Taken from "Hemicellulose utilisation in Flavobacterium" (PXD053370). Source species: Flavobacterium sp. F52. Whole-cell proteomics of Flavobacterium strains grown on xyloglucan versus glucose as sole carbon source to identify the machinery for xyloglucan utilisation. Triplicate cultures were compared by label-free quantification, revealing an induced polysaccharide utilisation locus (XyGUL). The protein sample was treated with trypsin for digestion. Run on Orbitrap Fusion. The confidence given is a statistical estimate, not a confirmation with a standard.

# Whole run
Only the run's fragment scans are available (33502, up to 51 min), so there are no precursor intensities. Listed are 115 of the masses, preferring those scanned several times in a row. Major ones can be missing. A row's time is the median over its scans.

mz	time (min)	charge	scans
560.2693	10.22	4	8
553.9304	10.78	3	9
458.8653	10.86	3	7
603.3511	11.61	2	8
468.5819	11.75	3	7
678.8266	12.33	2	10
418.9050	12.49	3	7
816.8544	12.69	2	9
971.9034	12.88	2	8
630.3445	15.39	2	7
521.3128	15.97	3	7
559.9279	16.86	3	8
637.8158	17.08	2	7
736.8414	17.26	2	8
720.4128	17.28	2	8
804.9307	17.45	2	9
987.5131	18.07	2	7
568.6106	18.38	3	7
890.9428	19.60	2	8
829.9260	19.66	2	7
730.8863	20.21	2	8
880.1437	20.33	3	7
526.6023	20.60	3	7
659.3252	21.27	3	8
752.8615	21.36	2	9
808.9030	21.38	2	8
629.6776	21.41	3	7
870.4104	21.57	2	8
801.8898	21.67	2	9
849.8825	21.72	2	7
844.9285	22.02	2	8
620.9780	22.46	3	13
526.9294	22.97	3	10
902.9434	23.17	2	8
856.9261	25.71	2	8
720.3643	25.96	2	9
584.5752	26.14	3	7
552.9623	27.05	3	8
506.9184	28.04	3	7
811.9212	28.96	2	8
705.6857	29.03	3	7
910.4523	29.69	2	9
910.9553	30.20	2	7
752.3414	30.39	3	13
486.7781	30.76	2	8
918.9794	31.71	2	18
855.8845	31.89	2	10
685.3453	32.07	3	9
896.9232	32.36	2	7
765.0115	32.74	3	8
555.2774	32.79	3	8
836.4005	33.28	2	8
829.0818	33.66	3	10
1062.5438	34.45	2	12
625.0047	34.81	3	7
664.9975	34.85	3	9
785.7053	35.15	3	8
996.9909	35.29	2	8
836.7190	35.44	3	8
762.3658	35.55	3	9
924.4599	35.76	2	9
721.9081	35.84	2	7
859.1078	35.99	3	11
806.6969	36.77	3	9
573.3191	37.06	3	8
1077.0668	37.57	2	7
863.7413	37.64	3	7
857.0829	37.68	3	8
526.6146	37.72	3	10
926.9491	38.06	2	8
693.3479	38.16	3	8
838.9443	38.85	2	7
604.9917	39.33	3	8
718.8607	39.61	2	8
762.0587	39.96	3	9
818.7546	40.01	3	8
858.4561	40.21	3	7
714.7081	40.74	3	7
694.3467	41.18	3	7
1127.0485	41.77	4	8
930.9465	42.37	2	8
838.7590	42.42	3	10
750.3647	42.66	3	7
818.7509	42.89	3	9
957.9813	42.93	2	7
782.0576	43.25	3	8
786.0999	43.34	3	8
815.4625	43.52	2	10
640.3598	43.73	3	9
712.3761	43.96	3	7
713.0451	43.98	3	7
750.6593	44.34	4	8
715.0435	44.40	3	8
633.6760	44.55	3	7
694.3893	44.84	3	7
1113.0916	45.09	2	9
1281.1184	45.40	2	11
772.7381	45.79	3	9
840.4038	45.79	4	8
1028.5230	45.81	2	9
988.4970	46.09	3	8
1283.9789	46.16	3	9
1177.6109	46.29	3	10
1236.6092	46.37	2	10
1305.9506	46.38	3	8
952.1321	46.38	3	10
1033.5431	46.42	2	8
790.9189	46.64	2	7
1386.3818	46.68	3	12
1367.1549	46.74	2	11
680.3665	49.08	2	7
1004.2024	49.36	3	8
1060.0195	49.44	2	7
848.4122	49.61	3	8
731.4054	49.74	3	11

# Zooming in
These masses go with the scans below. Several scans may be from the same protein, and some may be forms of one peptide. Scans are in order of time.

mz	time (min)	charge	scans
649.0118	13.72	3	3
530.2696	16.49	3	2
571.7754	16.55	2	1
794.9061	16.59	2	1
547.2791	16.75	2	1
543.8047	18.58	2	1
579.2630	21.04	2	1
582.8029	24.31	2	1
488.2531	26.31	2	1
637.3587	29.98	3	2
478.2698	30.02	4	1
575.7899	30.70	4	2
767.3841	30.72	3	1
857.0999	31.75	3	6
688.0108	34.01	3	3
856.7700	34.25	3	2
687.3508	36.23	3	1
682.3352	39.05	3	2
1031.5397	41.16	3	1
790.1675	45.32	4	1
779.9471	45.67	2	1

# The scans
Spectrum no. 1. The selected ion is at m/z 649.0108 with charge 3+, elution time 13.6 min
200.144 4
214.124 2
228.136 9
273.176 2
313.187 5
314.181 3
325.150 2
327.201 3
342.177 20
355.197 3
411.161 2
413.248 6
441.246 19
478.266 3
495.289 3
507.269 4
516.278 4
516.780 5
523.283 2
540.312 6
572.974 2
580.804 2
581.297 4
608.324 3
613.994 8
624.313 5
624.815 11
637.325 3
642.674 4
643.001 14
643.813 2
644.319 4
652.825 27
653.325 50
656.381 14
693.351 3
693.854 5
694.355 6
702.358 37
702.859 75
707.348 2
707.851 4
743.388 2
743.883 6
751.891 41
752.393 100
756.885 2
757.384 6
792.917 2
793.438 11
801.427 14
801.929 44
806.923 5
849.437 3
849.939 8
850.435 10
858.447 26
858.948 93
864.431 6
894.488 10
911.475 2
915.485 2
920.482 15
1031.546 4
Fragment assignments: no ion series assigned
Assignment: unassigned
Part of the spectrum fits: NLNVVVGSEHTHGAQKPR (3+), giving b2 = 228.136; b3 = 342.177; b4 = 441.246; b5 = 540.312; y6 = 656.381; y7 = 793.438; y8 = 894.488; y9 = 1031.546

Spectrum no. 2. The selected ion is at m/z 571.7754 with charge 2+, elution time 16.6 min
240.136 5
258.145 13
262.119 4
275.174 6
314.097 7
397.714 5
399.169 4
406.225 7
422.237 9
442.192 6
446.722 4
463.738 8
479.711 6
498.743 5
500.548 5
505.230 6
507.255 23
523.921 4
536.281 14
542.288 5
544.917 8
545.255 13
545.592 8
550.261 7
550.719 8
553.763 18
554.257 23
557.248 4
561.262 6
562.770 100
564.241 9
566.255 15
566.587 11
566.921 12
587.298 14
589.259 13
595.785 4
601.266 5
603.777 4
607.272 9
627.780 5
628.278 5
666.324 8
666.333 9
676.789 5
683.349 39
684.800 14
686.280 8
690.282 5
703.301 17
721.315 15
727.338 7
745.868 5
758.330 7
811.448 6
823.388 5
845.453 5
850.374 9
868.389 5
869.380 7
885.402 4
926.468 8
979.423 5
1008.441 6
Fragment assignments: y2-NH3 = 258.145; int FN = 262.119; y2 = 275.174; b3-H2O = 314.097; y6-NH3++ = 397.714; y6++ = 406.225; y3 = 422.237; b4-H2O = 442.192; y7++ = 463.738; y8-NH3++ = 498.743; y8++ = 507.255; y4 = 536.281; prec-H2O++ = 562.770; b5-H2O = 589.259; b5 = 607.272; y5-NH3 = 666.324; y5 = 683.349; b6-H2O = 703.301; b6 = 721.315; y6 = 811.448; b7-H2O = 850.374; b7 = 868.389; y7 = 926.468; b8-NH3 = 979.423
Assignment: ESDKFNFQK (confidence 99%)

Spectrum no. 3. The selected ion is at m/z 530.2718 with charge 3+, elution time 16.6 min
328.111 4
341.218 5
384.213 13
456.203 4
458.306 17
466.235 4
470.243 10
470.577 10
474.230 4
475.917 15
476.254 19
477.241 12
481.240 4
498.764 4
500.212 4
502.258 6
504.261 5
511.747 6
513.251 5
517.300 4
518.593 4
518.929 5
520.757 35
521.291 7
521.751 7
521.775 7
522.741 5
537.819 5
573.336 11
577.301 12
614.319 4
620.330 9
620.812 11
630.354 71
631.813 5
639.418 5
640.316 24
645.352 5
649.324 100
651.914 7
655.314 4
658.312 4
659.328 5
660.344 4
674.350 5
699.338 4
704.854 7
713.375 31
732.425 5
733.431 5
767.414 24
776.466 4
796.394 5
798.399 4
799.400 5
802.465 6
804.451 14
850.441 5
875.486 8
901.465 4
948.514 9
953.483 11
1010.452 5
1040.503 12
Fragment assignments: y7++ = 384.213; y4 = 458.306; y14+++ = 475.917; y14+++ M+1 = 476.254; y9++ = 477.241; y10-H2O++ = 511.747; y10++ = 520.757; y5 = 573.336; y11++ = 577.301; y12++ = 620.812; y6 = 630.354; y13-H2O++ = 640.316; y13++ = 649.324; b14-NH3++ = 699.338; y14-NH3++ = 704.854; y14++ = 713.375; y7 = 767.414; y9 = 953.483; y10 = 1040.503
Assignment: YKGSLSGEHGDGILR (confidence 99%)

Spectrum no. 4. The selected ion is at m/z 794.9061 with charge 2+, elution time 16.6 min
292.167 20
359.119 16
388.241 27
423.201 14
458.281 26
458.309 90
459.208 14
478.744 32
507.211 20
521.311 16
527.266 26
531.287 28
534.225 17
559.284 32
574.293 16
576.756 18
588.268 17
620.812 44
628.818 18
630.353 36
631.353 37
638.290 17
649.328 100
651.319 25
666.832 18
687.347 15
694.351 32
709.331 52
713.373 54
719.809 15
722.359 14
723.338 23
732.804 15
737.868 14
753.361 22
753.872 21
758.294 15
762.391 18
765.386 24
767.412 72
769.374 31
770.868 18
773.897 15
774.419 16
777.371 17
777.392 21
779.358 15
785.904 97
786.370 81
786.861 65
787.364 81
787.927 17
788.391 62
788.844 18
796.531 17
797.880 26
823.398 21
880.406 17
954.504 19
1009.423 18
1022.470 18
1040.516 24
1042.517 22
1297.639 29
Same neutral mass as scan 3, in a different charge state and at about the same time. Recurring here: scan 3's y4, y6, y7, y10, y12++, y13++ and y14++.
Fragment assignments: b2 = 292.167; y4 = 458.309; b5-H2O = 531.287; y12++ = 620.812; y6 = 630.353; y13++ = 649.328; b13++ = 651.319; y14++ = 713.373; y7 = 767.412; prec-H2O++ = 785.904; y10 = 1040.516; y13 = 1297.639
Assignment: YKGSLSGEHGDGILR (confidence 99%)

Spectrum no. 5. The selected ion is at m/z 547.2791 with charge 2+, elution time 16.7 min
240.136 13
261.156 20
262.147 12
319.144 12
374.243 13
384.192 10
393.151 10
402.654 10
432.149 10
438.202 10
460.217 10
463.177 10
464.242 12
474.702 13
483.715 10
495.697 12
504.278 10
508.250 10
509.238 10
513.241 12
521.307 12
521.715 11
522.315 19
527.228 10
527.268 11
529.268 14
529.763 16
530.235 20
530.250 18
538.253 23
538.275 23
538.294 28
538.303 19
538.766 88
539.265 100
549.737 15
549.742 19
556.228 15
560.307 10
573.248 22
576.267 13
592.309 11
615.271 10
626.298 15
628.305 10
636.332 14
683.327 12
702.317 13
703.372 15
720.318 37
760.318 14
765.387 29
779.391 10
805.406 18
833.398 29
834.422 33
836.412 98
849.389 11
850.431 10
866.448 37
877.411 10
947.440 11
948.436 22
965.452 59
Fragment assignments: b2-H2O = 240.136; y2 = 261.156; y3 = 374.243; y4-NH3 = 504.278; y4 = 521.307; prec-H2O++ = 538.275; prec-NH3++ = 538.766; prec-NH3++ M+1 = 539.265; b5-NH3 = 556.228; b5 = 573.248; y5 = 636.332; b6 = 720.318; a7 = 805.406; b7 = 833.398; y7 = 836.412; b8 = 947.440; y8-NH3 = 948.436; y8 = 965.452
Assignment: KEAEDFLNK (confidence 99%)

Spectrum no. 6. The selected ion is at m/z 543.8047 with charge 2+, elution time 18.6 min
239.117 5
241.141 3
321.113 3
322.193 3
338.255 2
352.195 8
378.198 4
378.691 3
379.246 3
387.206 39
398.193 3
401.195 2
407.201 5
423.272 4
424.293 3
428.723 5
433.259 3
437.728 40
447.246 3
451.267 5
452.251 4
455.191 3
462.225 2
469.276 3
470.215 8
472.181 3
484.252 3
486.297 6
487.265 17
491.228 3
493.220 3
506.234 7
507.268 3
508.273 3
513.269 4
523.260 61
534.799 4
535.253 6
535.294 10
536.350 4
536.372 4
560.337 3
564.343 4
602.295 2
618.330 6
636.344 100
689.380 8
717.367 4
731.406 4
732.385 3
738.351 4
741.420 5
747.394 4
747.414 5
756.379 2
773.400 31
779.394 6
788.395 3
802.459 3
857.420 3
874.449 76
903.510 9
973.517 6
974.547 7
Fragment assignments: int THI = 352.195; y6-H2O++ = 378.198; y6-NH3++ = 378.691; y6++ = 387.206; a4 = 423.272; y7-H2O++ = 428.723; b4-H2O = 433.259; y7++ = 437.728; b4 = 451.267; y8++ = 487.265; y4-NH3 = 506.234; y4 = 523.260; prec-H2O++ = 534.799; prec-NH3++ = 535.294; a5 = 536.350; b5 = 564.343; y5-H2O = 618.330; y5 = 636.344; b7-H2O = 747.414; y6-NH3 = 756.379; y6 = 773.400; y7-NH3 = 857.420; y7 = 874.449; y8 = 973.517
Assignment: IVTHISNFR (confidence 99%)

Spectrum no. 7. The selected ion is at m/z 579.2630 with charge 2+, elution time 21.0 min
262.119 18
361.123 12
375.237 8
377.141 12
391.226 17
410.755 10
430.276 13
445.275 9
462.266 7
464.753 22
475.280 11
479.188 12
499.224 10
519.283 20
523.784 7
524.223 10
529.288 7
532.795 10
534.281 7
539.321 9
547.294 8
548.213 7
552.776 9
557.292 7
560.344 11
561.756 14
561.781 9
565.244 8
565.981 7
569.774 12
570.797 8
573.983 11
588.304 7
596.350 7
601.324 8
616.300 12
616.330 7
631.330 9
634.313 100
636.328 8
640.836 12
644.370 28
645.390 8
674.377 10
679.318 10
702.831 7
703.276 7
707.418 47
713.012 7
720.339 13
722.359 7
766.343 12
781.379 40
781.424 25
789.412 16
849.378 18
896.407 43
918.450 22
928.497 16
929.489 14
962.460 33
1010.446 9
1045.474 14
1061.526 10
Fragment assignments: b2 = 262.119; b3 = 377.141; y4 = 462.266; y5 = 519.283; b4 = 524.223; y6-H2O = 616.300; y6 = 634.313; y7 = 781.379; y8 = 896.407; y9 = 1010.446
Assignment: FNDFDGTVSR (confidence 99%)

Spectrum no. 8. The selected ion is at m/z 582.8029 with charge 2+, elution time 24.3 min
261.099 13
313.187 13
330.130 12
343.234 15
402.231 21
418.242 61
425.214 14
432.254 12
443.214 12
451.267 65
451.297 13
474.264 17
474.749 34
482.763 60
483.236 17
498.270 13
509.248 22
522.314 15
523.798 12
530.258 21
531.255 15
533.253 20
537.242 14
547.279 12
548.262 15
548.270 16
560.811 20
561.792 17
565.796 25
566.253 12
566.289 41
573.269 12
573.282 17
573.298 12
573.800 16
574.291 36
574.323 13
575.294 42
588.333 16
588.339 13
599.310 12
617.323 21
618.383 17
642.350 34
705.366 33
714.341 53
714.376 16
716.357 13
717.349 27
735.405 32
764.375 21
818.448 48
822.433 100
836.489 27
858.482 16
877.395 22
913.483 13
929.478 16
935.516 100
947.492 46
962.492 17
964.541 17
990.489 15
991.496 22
Fragment assignments: b3 = 330.130; y6++ = 418.242; b4 = 443.214; y3 = 451.267; y7++ = 482.763; y8++ = 547.279; y4 = 566.289; prec-H2O++ = 573.800; prec-NH3++ = 574.291; b5 = 599.310; y5-NH3 = 705.366; b6 = 714.341; y6-NH3 = 818.448; b7 = 877.395; y7-NH3 = 947.492; a8 = 962.492; b8 = 990.489
Assignment: AEELRDYLR (confidence 99%)

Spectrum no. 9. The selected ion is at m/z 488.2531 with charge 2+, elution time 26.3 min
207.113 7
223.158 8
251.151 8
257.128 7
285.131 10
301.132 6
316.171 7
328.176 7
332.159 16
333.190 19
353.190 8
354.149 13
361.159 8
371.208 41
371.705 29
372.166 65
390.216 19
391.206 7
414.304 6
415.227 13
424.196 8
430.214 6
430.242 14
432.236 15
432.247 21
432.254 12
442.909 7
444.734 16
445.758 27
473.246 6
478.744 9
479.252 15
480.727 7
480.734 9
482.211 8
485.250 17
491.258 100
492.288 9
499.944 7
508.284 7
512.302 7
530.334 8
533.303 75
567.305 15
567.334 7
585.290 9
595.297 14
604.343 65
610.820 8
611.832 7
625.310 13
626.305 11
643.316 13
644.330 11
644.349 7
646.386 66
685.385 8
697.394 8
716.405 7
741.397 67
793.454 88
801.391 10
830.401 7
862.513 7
Fragment assignments: a2 = 207.113; int HI = 251.151; int FH = 285.131; y2 = 333.190; b3-H2O = 354.149; y6++ = 371.208; b3 = 372.166; y3 = 390.216; y7++ = 444.734; y4-H2O = 473.246; prec-H2O++ = 479.252; b4 = 485.250; y4 = 491.258; y5 = 604.343; b6-H2O = 625.310; b6 = 643.316; y6 = 741.397
Assignment: SFHITGWK (confidence 99%)

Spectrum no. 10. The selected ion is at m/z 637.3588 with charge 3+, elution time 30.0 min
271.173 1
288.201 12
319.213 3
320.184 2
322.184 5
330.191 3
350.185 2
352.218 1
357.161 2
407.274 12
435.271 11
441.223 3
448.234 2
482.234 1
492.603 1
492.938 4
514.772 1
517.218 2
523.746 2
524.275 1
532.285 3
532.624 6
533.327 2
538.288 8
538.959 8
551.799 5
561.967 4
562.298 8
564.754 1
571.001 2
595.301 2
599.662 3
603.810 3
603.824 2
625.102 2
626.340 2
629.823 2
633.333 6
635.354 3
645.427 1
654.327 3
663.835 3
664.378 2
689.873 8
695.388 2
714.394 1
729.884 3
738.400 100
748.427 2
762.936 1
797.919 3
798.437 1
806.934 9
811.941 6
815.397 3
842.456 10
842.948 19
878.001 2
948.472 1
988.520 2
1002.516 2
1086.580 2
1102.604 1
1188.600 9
Fragment assignments: y2-NH3 = 271.173; y2 = 288.201; y5-NH3++ = 320.184; int LAH = 322.184; a4 = 407.274; b4 = 435.271; y13+++ = 538.288; y9++ = 551.799; y14+++ = 561.967; y14+++ M+1 = 562.298; y15+++ = 599.662; y10++ = 633.333; y11++ = 689.873; y12-NH3++ = 729.884; y12++ = 738.400; y13-H2O++ = 797.919; y13++ = 806.934; b14++ = 811.941; y14++ = 842.456; y8-NH3 = 988.520; y9 = 1102.604
Assignment: ILAHPLYPYSVRPDLR (confidence 90%)

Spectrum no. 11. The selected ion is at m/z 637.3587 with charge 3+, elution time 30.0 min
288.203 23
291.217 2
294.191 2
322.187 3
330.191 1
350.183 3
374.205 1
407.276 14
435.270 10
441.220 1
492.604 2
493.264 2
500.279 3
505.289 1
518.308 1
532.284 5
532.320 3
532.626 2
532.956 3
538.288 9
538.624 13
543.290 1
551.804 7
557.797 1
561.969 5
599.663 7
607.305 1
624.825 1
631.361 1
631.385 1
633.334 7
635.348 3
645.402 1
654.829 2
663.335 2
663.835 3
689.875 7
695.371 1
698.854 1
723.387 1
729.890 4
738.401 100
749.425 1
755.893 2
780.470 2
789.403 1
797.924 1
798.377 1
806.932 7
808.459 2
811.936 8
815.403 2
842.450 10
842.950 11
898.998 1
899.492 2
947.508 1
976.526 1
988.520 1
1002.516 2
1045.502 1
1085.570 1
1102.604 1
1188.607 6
Same precursor as scan 10 and at about the same time. The peaks in common include scan 10's y10++, y11++, y12++, y13++, y13+++, y14++, y14+++ and y15+++.
Fragment assignments: y2 = 288.203; int LAH = 322.187; int PLY = 374.205; a4 = 407.276; b4 = 435.270; y4 = 500.279; b5 = 532.320; y13+++ = 538.288; y13+++ M+1 = 538.624; y9-NH3++ = 543.290; y9++ = 551.804; y14+++ = 561.969; y15+++ = 599.663; y10-NH3++ = 624.825; prec-H2O+++ = 631.361; y10++ = 633.334; b6 = 645.402; y11++ = 689.875; y12-NH3++ = 729.890; y12++ = 738.401; a7 = 780.470; y13-H2O++ = 797.924; y13++ = 806.932; b7 = 808.459; b14++ = 811.936; y14++ = 842.450; y14++ M+1 = 842.950; y15++ = 898.998; y8-NH3 = 988.520; y9-NH3 = 1085.570; y9 = 1102.604
Assignment: ILAHPLYPYSVRPDLR (confidence 99%)

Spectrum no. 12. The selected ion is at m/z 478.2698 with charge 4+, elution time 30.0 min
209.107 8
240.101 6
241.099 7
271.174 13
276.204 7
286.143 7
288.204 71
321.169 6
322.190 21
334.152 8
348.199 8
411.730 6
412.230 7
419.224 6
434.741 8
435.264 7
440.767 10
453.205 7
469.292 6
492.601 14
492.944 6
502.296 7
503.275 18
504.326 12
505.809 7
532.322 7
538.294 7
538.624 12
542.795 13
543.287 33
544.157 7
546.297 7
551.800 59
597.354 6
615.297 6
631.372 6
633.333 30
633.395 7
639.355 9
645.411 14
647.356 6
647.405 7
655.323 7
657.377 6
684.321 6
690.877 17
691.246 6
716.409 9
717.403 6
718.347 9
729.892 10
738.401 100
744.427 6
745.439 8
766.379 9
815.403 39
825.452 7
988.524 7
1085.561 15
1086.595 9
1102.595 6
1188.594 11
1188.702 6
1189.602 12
The same neutral mass as scan 11, at another charge and at about the same time. Recurring here: that scan's b5, b6, y2, y9, y9++, y10++, y12++ and y13+++.
Fragment assignments: y2-NH3 = 271.174; y2 = 288.204; b4 = 435.264; y12+++ = 492.601; y8++ = 503.275; a5 = 504.326; b5 = 532.322; y13+++ = 538.294; y13+++ M+1 = 538.624; y9-H2O++ = 542.795; y9-NH3++ = 543.287; y9++ = 551.800; y10++ = 633.333; y5-NH3 = 639.355; b6 = 645.411; y12-NH3++ = 729.892; y12++ = 738.401; y7-NH3 = 825.452; y8-NH3 = 988.524; y9-NH3 = 1085.561; y9 = 1102.595
Assignment: ILAHPLYPYSVRPDLR (confidence 90%)

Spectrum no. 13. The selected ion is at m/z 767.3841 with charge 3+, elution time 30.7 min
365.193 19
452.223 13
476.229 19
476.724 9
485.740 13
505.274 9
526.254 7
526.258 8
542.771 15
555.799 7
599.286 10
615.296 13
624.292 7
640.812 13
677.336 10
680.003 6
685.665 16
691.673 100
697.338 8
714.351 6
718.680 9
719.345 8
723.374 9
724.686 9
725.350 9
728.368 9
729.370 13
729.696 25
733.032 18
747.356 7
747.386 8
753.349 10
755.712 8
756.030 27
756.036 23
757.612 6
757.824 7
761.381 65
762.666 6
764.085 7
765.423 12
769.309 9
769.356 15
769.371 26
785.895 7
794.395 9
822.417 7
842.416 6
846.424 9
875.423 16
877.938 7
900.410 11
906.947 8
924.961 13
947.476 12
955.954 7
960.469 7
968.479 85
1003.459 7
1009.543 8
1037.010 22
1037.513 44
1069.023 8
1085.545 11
Fragment assignments: b3 = 365.193; b4 = 452.223; b8++ = 485.740; y9++ = 542.771; b11++ = 677.336; y17+++ = 691.673; b6-NH3 = 697.338; b6 = 714.351; b12-NH3++ = 719.345; y18+++ = 729.370; y6 = 747.356; prec-H2O+++ = 761.381; b7 = 842.416; y7 = 846.424; y14++ = 875.423; y15++ = 924.961; y8 = 947.476; b16++ = 955.954; y16++ = 968.479; y17++ = 1037.010; y17++ M+1 = 1037.513
Assignment: NIHSVYQQFVHTVENNKDK (confidence 99%)

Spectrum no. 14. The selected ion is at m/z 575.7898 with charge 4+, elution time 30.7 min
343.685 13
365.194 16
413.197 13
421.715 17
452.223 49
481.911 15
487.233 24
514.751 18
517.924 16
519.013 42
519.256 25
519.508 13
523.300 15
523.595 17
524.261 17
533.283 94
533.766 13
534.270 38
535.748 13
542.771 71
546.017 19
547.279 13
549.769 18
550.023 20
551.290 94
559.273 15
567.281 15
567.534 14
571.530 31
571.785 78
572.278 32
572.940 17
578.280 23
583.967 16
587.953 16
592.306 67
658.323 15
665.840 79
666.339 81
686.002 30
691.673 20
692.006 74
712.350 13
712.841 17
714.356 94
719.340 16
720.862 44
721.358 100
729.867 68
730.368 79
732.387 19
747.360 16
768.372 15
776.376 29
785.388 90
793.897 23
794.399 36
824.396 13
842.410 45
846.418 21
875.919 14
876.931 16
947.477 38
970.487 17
Same neutral mass as scan 13, at another charge and at about the same time. Recurring here: that scan's b3, b4, b6, b7, y6, y8, y9++ and y17+++.
Fragment assignments: b3 = 365.194; b7-NH3++ = 413.197; b7++ = 421.715; b4 = 452.223; int VYQQ = 519.256; a5 = 523.300; b5-H2O = 533.283; y9-H2O++ = 533.766; b5-NH3 = 534.270; y9++ = 542.771; y18++++ = 547.279; b5 = 551.290; b9++ = 559.273; prec-NH3++++ = 571.530; prec-NH3++++ M+1 = 571.785; y10++ = 592.306; y11++ = 665.840; y11++ M+1 = 666.339; y17+++ = 691.673; b6 = 714.356; b12-NH3++ = 719.340; y12-H2O++ = 720.862; y12-NH3++ = 721.358; y12++ = 729.867; y12++ M+1 = 730.368; y6 = 747.360; y13-NH3++ = 785.388; y13++ = 793.897; y13++ M+1 = 794.399; b7-H2O = 824.396; b7 = 842.410; y8 = 947.477
Assignment: NIHSVYQQFVHTVENNKDK (confidence 99%)

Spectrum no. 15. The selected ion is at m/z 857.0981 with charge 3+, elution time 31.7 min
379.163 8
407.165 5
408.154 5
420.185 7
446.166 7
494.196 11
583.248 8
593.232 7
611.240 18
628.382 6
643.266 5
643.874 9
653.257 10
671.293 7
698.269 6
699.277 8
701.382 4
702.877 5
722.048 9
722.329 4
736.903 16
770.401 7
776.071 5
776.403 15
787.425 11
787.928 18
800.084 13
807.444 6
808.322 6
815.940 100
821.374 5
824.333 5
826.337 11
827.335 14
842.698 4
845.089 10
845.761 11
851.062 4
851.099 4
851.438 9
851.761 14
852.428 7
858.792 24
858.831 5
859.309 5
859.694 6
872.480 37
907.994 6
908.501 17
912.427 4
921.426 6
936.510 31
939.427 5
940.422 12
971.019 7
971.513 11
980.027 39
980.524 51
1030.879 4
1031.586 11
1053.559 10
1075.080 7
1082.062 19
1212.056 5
Fragment assignments: b5-H2O = 446.166; a6 = 583.248; b6-H2O = 593.232; b6 = 611.240; y6 = 628.382; y13++ = 643.874; b7 = 698.269; y14++ = 701.382; y15++ = 736.903; y24+++ = 776.071; y16++ = 787.425; y16++ M+1 = 787.928; y17-NH3++ = 807.444; b9-H2O = 808.322; y17++ = 815.940; b9 = 826.337; prec-H2O+++ = 851.099; prec-NH3+++ = 851.438; y18++ = 872.480; y19++ = 907.994; b10-H2O = 921.426; y20++ = 936.510; b10 = 939.427; y21-H2O++ = 971.019; y21-NH3++ = 971.513; y21++ = 980.027; y21++ M+1 = 980.524; y10 = 1031.586; y22++ = 1053.559; y23++ = 1082.062
Assignment: GDAYGFSGAIGTAN(+0.98)GVVSSTKPSAVVR (confidence 98%)

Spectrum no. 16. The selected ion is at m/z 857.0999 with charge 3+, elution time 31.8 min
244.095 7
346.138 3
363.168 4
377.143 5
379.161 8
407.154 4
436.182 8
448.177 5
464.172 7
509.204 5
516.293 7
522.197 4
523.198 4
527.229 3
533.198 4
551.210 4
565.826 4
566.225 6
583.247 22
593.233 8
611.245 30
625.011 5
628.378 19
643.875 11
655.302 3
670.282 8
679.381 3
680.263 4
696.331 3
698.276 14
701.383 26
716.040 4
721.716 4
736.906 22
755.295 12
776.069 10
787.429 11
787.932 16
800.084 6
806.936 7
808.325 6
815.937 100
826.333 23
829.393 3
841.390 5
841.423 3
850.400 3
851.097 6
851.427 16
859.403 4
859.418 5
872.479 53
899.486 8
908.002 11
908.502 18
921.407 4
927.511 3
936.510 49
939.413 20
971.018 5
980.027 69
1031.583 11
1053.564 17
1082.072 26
Same precursor as scan 15 and at about the same time. The peaks in common include that scan's y17++, y18++, y19++, y20++, y21++, y22++, y23++ and y24+++.
Fragment assignments: b3 = 244.095; int FSGA = 363.168; a4 = 379.161; b4 = 407.154; a5 = 436.182; b5 = 464.172; y10++ = 516.293; y11++ = 565.826; a6 = 583.247; b6-H2O = 593.233; b6 = 611.245; y6 = 628.378; y13++ = 643.875; a7 = 670.282; b7-H2O = 680.263; b7 = 698.276; y14++ = 701.383; y15++ = 736.906; b8 = 755.295; y24+++ = 776.069; y16++ = 787.429; y16++ M+1 = 787.932; y17-H2O++ = 806.936; b9-H2O = 808.325; y17++ = 815.937; b9 = 826.333; prec-H2O+++ = 851.097; prec-NH3+++ = 851.427; y18++ = 872.479; y19-NH3++ = 899.486; y19++ = 908.002; y19++ M+1 = 908.502; b10-H2O = 921.407; y9-NH3 = 927.511; y20++ = 936.510; b10 = 939.413; y21-H2O++ = 971.018; y21++ = 980.027; y10 = 1031.583; y22++ = 1053.564; y23++ = 1082.072
Assignment: GDAYGFSGAIGTAN(+0.98)GVVSSTKPSAVVR (confidence 98%)

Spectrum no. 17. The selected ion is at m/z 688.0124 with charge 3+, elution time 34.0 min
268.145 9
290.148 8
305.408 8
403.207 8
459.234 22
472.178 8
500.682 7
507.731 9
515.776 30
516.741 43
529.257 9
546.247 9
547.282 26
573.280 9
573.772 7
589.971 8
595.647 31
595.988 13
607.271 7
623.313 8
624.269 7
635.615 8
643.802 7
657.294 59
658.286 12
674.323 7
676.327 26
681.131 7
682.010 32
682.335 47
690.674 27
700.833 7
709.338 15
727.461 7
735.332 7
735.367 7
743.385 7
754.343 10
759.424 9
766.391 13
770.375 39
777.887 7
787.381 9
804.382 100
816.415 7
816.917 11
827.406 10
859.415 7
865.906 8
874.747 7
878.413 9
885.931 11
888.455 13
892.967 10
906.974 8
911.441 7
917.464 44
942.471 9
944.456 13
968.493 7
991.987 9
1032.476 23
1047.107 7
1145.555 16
Fragment assignments: b2-NH3 = 268.145; y2 = 290.148; b7++ = 459.234; b8-H2O++ = 507.731; y8++ = 515.776; b8++ = 516.741; y4 = 547.282; b9++ = 573.280; b5 = 657.294; y5 = 676.327; prec-H2O+++ = 682.010; prec-NH3+++ = 682.335; b6 = 770.375; y6 = 804.382; b7 = 917.464; b15++ = 944.456; b8 = 1032.476; b9 = 1145.555
Assignment: QRDEQIFDLIQEEKDR (confidence 99%)

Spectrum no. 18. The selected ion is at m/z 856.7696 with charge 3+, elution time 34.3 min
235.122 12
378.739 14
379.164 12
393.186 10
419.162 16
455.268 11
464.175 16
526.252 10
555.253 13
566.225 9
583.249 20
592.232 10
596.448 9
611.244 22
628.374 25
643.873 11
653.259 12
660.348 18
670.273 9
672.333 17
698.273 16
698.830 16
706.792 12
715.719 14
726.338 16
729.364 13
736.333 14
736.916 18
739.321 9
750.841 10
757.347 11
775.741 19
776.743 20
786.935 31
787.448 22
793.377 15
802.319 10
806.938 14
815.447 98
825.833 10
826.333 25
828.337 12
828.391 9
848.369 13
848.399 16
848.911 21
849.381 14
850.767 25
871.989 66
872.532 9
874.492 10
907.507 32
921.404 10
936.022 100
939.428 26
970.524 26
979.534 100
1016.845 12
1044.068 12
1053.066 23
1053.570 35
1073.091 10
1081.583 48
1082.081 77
Against scan 15, the neutral mass is about 0.99 Da lighter. The peaks in common include scan 15's b6, b7, b9, y6 and y13++. Moved by the same mass, divided by the ion's charge: that scan's y16++ to 786.935, y17++ to 815.447, y18++ to 871.989, y19++ to 907.507, y20++ to 936.022.
Fragment assignments: y7++ = 378.739; b5 = 464.175; a6 = 583.249; b6 = 611.244; y6 = 628.374; y13++ = 643.873; b7 = 698.273; y24+++ = 775.741; y16++ = 786.935; y17-NH3++ = 806.938; y17++ = 815.447; b9 = 826.333; prec-H2O+++ = 850.767; y18++ = 871.989; y19++ = 907.507; b10-H2O = 921.404; y20++ = 936.022; y21-H2O++ = 970.524; y21++ = 979.534; y22-H2O++ = 1044.068; y22++ = 1053.066; y22++ M+1 = 1053.570; y23++ = 1081.583; y23++ M+1 = 1082.081
Assignment: GDAYGFSGAIGTANGVVSSTKPSAVVR (confidence 90%)

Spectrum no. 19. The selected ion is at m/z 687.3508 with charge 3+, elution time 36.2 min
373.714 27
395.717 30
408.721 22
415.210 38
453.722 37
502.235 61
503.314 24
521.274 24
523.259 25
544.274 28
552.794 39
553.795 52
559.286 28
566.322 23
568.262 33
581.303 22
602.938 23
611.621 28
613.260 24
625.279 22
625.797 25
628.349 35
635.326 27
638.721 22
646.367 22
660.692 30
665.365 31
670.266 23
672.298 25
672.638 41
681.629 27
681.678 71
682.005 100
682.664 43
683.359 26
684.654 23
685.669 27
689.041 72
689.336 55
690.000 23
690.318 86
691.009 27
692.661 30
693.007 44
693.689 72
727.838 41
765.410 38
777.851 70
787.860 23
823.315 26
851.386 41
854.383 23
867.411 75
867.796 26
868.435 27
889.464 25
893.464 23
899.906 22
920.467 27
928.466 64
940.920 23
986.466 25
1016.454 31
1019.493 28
Fragment assignments: b6++ = 395.717; y8++ = 521.274; y5-H2O = 646.367; prec-NH3+++ = 681.678; b11-NH3++ = 690.318; y6 = 765.410; y7 = 928.466; b8 = 1019.493
Assignment: RKYDLNDNIYTEFLQK (confidence 90%)

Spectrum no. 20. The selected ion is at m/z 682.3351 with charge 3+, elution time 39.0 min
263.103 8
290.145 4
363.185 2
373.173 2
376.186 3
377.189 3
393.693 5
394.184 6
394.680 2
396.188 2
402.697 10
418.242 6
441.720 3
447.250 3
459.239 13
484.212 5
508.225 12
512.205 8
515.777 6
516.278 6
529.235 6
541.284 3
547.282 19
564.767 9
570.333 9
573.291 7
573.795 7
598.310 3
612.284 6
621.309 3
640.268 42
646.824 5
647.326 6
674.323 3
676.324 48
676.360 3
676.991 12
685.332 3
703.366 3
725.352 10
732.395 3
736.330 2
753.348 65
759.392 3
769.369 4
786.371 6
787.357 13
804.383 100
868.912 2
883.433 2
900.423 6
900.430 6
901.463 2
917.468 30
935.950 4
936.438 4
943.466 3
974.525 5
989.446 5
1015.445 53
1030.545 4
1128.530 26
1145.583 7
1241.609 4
Relative to scan 17, this peptide measures about 17.03 Da lighter. Shared peaks include that scan's y2, y4, y5, y6 and y8++. Shifted by that mass, divided by the ion's charge: scan 17's b5 to 640.268, b6 to 753.348, b7 to 900.423, b8 to 1015.445, b8++ to 508.225.
Fragment assignments: int FD = 263.103; y2 = 290.145; int EKD = 373.173; int IFD = 376.186; y6-H2O++ = 393.693; y6-NH3++ = 394.184; y6++ = 402.697; y3 = 418.242; y7++ = 459.239; a4 = 484.212; b8++ = 508.225; b4 = 512.205; y8++ = 515.777; y8++ M+1 = 516.278; int RDEQ = 529.235; y4 = 547.282; b9++ = 564.767; y9++ = 573.291; y9++ M+1 = 573.795; b10++ = 621.309; b5 = 640.268; y10++ = 646.824; y10++ M+1 = 647.326; y5 = 676.324; b11++ = 685.332; y11++ = 703.366; a6 = 725.352; b6-NH3 = 736.330; b6 = 753.348; y6-H2O = 786.371; y6-NH3 = 787.357; y6 = 804.383; b7 = 900.423; y7-NH3 = 900.430; y7 = 917.468; b15++ = 935.950; b8 = 1015.445; y8 = 1030.545; b9 = 1128.530; y9 = 1145.583; b10 = 1241.609
Assignment: (-17.03)-QRDEQIFDLIQEEKDR (confidence 99%)

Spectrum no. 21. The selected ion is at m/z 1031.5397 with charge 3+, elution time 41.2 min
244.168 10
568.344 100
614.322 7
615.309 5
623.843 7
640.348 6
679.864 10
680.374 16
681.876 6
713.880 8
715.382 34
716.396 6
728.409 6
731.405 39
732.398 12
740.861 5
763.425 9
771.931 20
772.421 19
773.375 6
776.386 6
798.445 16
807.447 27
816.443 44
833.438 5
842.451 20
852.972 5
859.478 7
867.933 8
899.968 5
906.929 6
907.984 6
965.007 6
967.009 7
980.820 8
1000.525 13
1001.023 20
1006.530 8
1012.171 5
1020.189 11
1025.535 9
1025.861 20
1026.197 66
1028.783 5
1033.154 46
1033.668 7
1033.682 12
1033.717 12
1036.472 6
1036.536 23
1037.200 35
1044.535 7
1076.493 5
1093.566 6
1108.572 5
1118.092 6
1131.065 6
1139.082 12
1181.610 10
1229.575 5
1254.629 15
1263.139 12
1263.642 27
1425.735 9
Fragment assignments: y2 = 244.168; y5 = 568.344; b12-H2O++ = 614.322; b13++ = 679.864; b14++ = 715.382; y6 = 731.405; b15-NH3++ = 763.425; b15++ = 771.931; b8-H2O = 798.445; b16++ = 807.447; b8 = 816.443; y7-NH3 = 842.451; y7 = 859.478; y16++ = 867.933; b18++ = 907.984; b19++ = 965.007; b20++ = 1000.525; b20++ M+1 = 1001.023; y8 = 1006.530; prec-H2O+++ = 1025.535; prec-NH3+++ = 1025.861; prec-NH3+++ M+1 = 1026.197; y9 = 1093.566; b22-H2O++ = 1108.572; y21++ = 1139.082; b23++ = 1181.610; b24-NH3++ = 1254.629; b24++ = 1263.139; b24++ M+1 = 1263.642
Assignment: GKLTDTTVPAFNIAIASNNASFQYPNLPK (confidence 90%)

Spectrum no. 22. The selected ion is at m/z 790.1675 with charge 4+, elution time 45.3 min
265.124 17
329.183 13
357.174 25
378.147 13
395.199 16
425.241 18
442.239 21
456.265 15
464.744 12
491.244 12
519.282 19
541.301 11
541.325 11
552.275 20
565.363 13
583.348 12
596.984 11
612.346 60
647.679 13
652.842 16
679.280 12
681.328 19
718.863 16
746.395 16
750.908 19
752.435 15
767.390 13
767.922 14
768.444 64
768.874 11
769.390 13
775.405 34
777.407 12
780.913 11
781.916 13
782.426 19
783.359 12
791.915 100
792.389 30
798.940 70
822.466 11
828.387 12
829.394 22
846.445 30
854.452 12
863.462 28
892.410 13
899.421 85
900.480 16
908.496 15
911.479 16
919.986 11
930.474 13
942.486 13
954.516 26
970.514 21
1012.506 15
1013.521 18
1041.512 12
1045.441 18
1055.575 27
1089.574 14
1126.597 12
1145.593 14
Fragment assignments: y4 = 442.239; b9-H2O++ = 519.282; y6 = 612.346; b7 = 768.444; y7 = 775.405; y15++ = 798.940; y8 = 846.445; y16-NH3++ = 854.452; y17-NH3++ = 911.479; y17++ = 919.986; b8 = 954.516; y18++ = 970.514; b9 = 1055.575; y11 = 1145.593
Assignment: KNPIAMLWTYTNQPIQILDAAYGLSHAK (confidence 90%)
Probably mixed in: VAGEVLLAFETEFR (2+), giving b4 = 357.174; y4 = 552.275; y6 = 828.387; y7 = 899.421; y8 = 1012.506

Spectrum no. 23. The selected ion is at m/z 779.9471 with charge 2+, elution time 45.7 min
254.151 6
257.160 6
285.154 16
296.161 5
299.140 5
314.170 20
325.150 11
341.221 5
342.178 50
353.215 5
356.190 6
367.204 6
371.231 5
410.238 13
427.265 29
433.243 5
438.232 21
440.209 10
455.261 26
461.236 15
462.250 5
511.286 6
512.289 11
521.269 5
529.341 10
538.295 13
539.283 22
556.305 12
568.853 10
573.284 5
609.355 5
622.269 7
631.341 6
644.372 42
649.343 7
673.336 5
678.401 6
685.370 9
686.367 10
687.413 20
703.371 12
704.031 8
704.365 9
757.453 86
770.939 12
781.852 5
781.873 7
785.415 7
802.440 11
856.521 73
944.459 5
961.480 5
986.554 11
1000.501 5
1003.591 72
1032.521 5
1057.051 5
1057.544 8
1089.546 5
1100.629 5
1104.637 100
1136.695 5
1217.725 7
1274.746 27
Fragment assignments: a3 = 257.160; b3 = 285.154; b4-NH3 = 325.150; b4 = 342.178; a5 = 427.265; b5-NH3 = 438.232; b5 = 455.261; y4 = 529.341; b6-H2O = 538.295; b6-NH3 = 539.283; b6 = 556.305; y10++ = 609.355; y5 = 644.372; y12-H2O++ = 678.401; b7-H2O = 685.370; y12++ = 687.413; b7 = 703.371; y6 = 757.453; prec-H2O++ = 770.939; b8-NH3 = 785.415; b8 = 802.440; y7 = 856.521; y8-NH3 = 986.554; y8 = 1003.591; y9 = 1104.637; y10 = 1217.725; y11 = 1274.746
Assignment: ANVGITFVLDQIIR (confidence 99%)

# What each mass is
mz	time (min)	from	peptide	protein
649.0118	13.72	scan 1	unlabelled	-
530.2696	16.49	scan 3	YKGSLSGEHGDGILR	-
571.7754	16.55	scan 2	ESDKFNFQK	-
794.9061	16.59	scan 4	YKGSLSGEHGDGILR	-
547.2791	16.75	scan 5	KEAEDFLNK	-
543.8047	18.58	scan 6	IVTHISNFR	-
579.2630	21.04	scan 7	FNDFDGTVSR	non-specific protein-tyrosine kinase (A0ABY0LZP1)
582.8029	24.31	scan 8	AEELRDYLR	-
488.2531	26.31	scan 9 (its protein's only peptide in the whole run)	SFHITGWK	ybdL (rests on one peptide)
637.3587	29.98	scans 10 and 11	ILAHPLYPYSVRPDLR	-
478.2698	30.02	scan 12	ILAHPLYPYSVRPDLR	-
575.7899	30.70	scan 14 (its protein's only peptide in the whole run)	NIHSVYQQFVHTVENNKDK	Lipoprotein (A0ABY0LXD5) (rests on one peptide)
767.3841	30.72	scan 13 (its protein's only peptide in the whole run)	NIHSVYQQFVHTVENNKDK	Lipoprotein (A0ABY0LXD5) (rests on one peptide)
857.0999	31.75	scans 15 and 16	GDAYGFSGAIGTAN(+0.98)GVVSSTKPSAVVR	-
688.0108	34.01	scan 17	QRDEQIFDLIQEEKDR	-
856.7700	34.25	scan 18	GDAYGFSGAIGTANGVVSSTKPSAVVR	-
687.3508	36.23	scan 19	RKYDLNDNIYTEFLQK	non-specific protein-tyrosine kinase (A0ABY0LZP1)
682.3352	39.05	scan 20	(-17.03)-QRDEQIFDLIQEEKDR	-
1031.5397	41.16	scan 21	GKLTDTTVPAFNIAIASNNASFQYPNLPK	-
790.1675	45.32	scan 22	KNPIAMLWTYTNQPIQILDAAYGLSHAK	-
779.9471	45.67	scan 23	ANVGITFVLDQIIR	-

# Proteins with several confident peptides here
- Scans 7 and 19: 2 peptides of non-specific protein-tyrosine kinase (SAMN02927916_3607, A0ABY0LZP1, Flavobacterium anhuiense). These scans cover residues 224-233 and 463-478 of its 815 residues.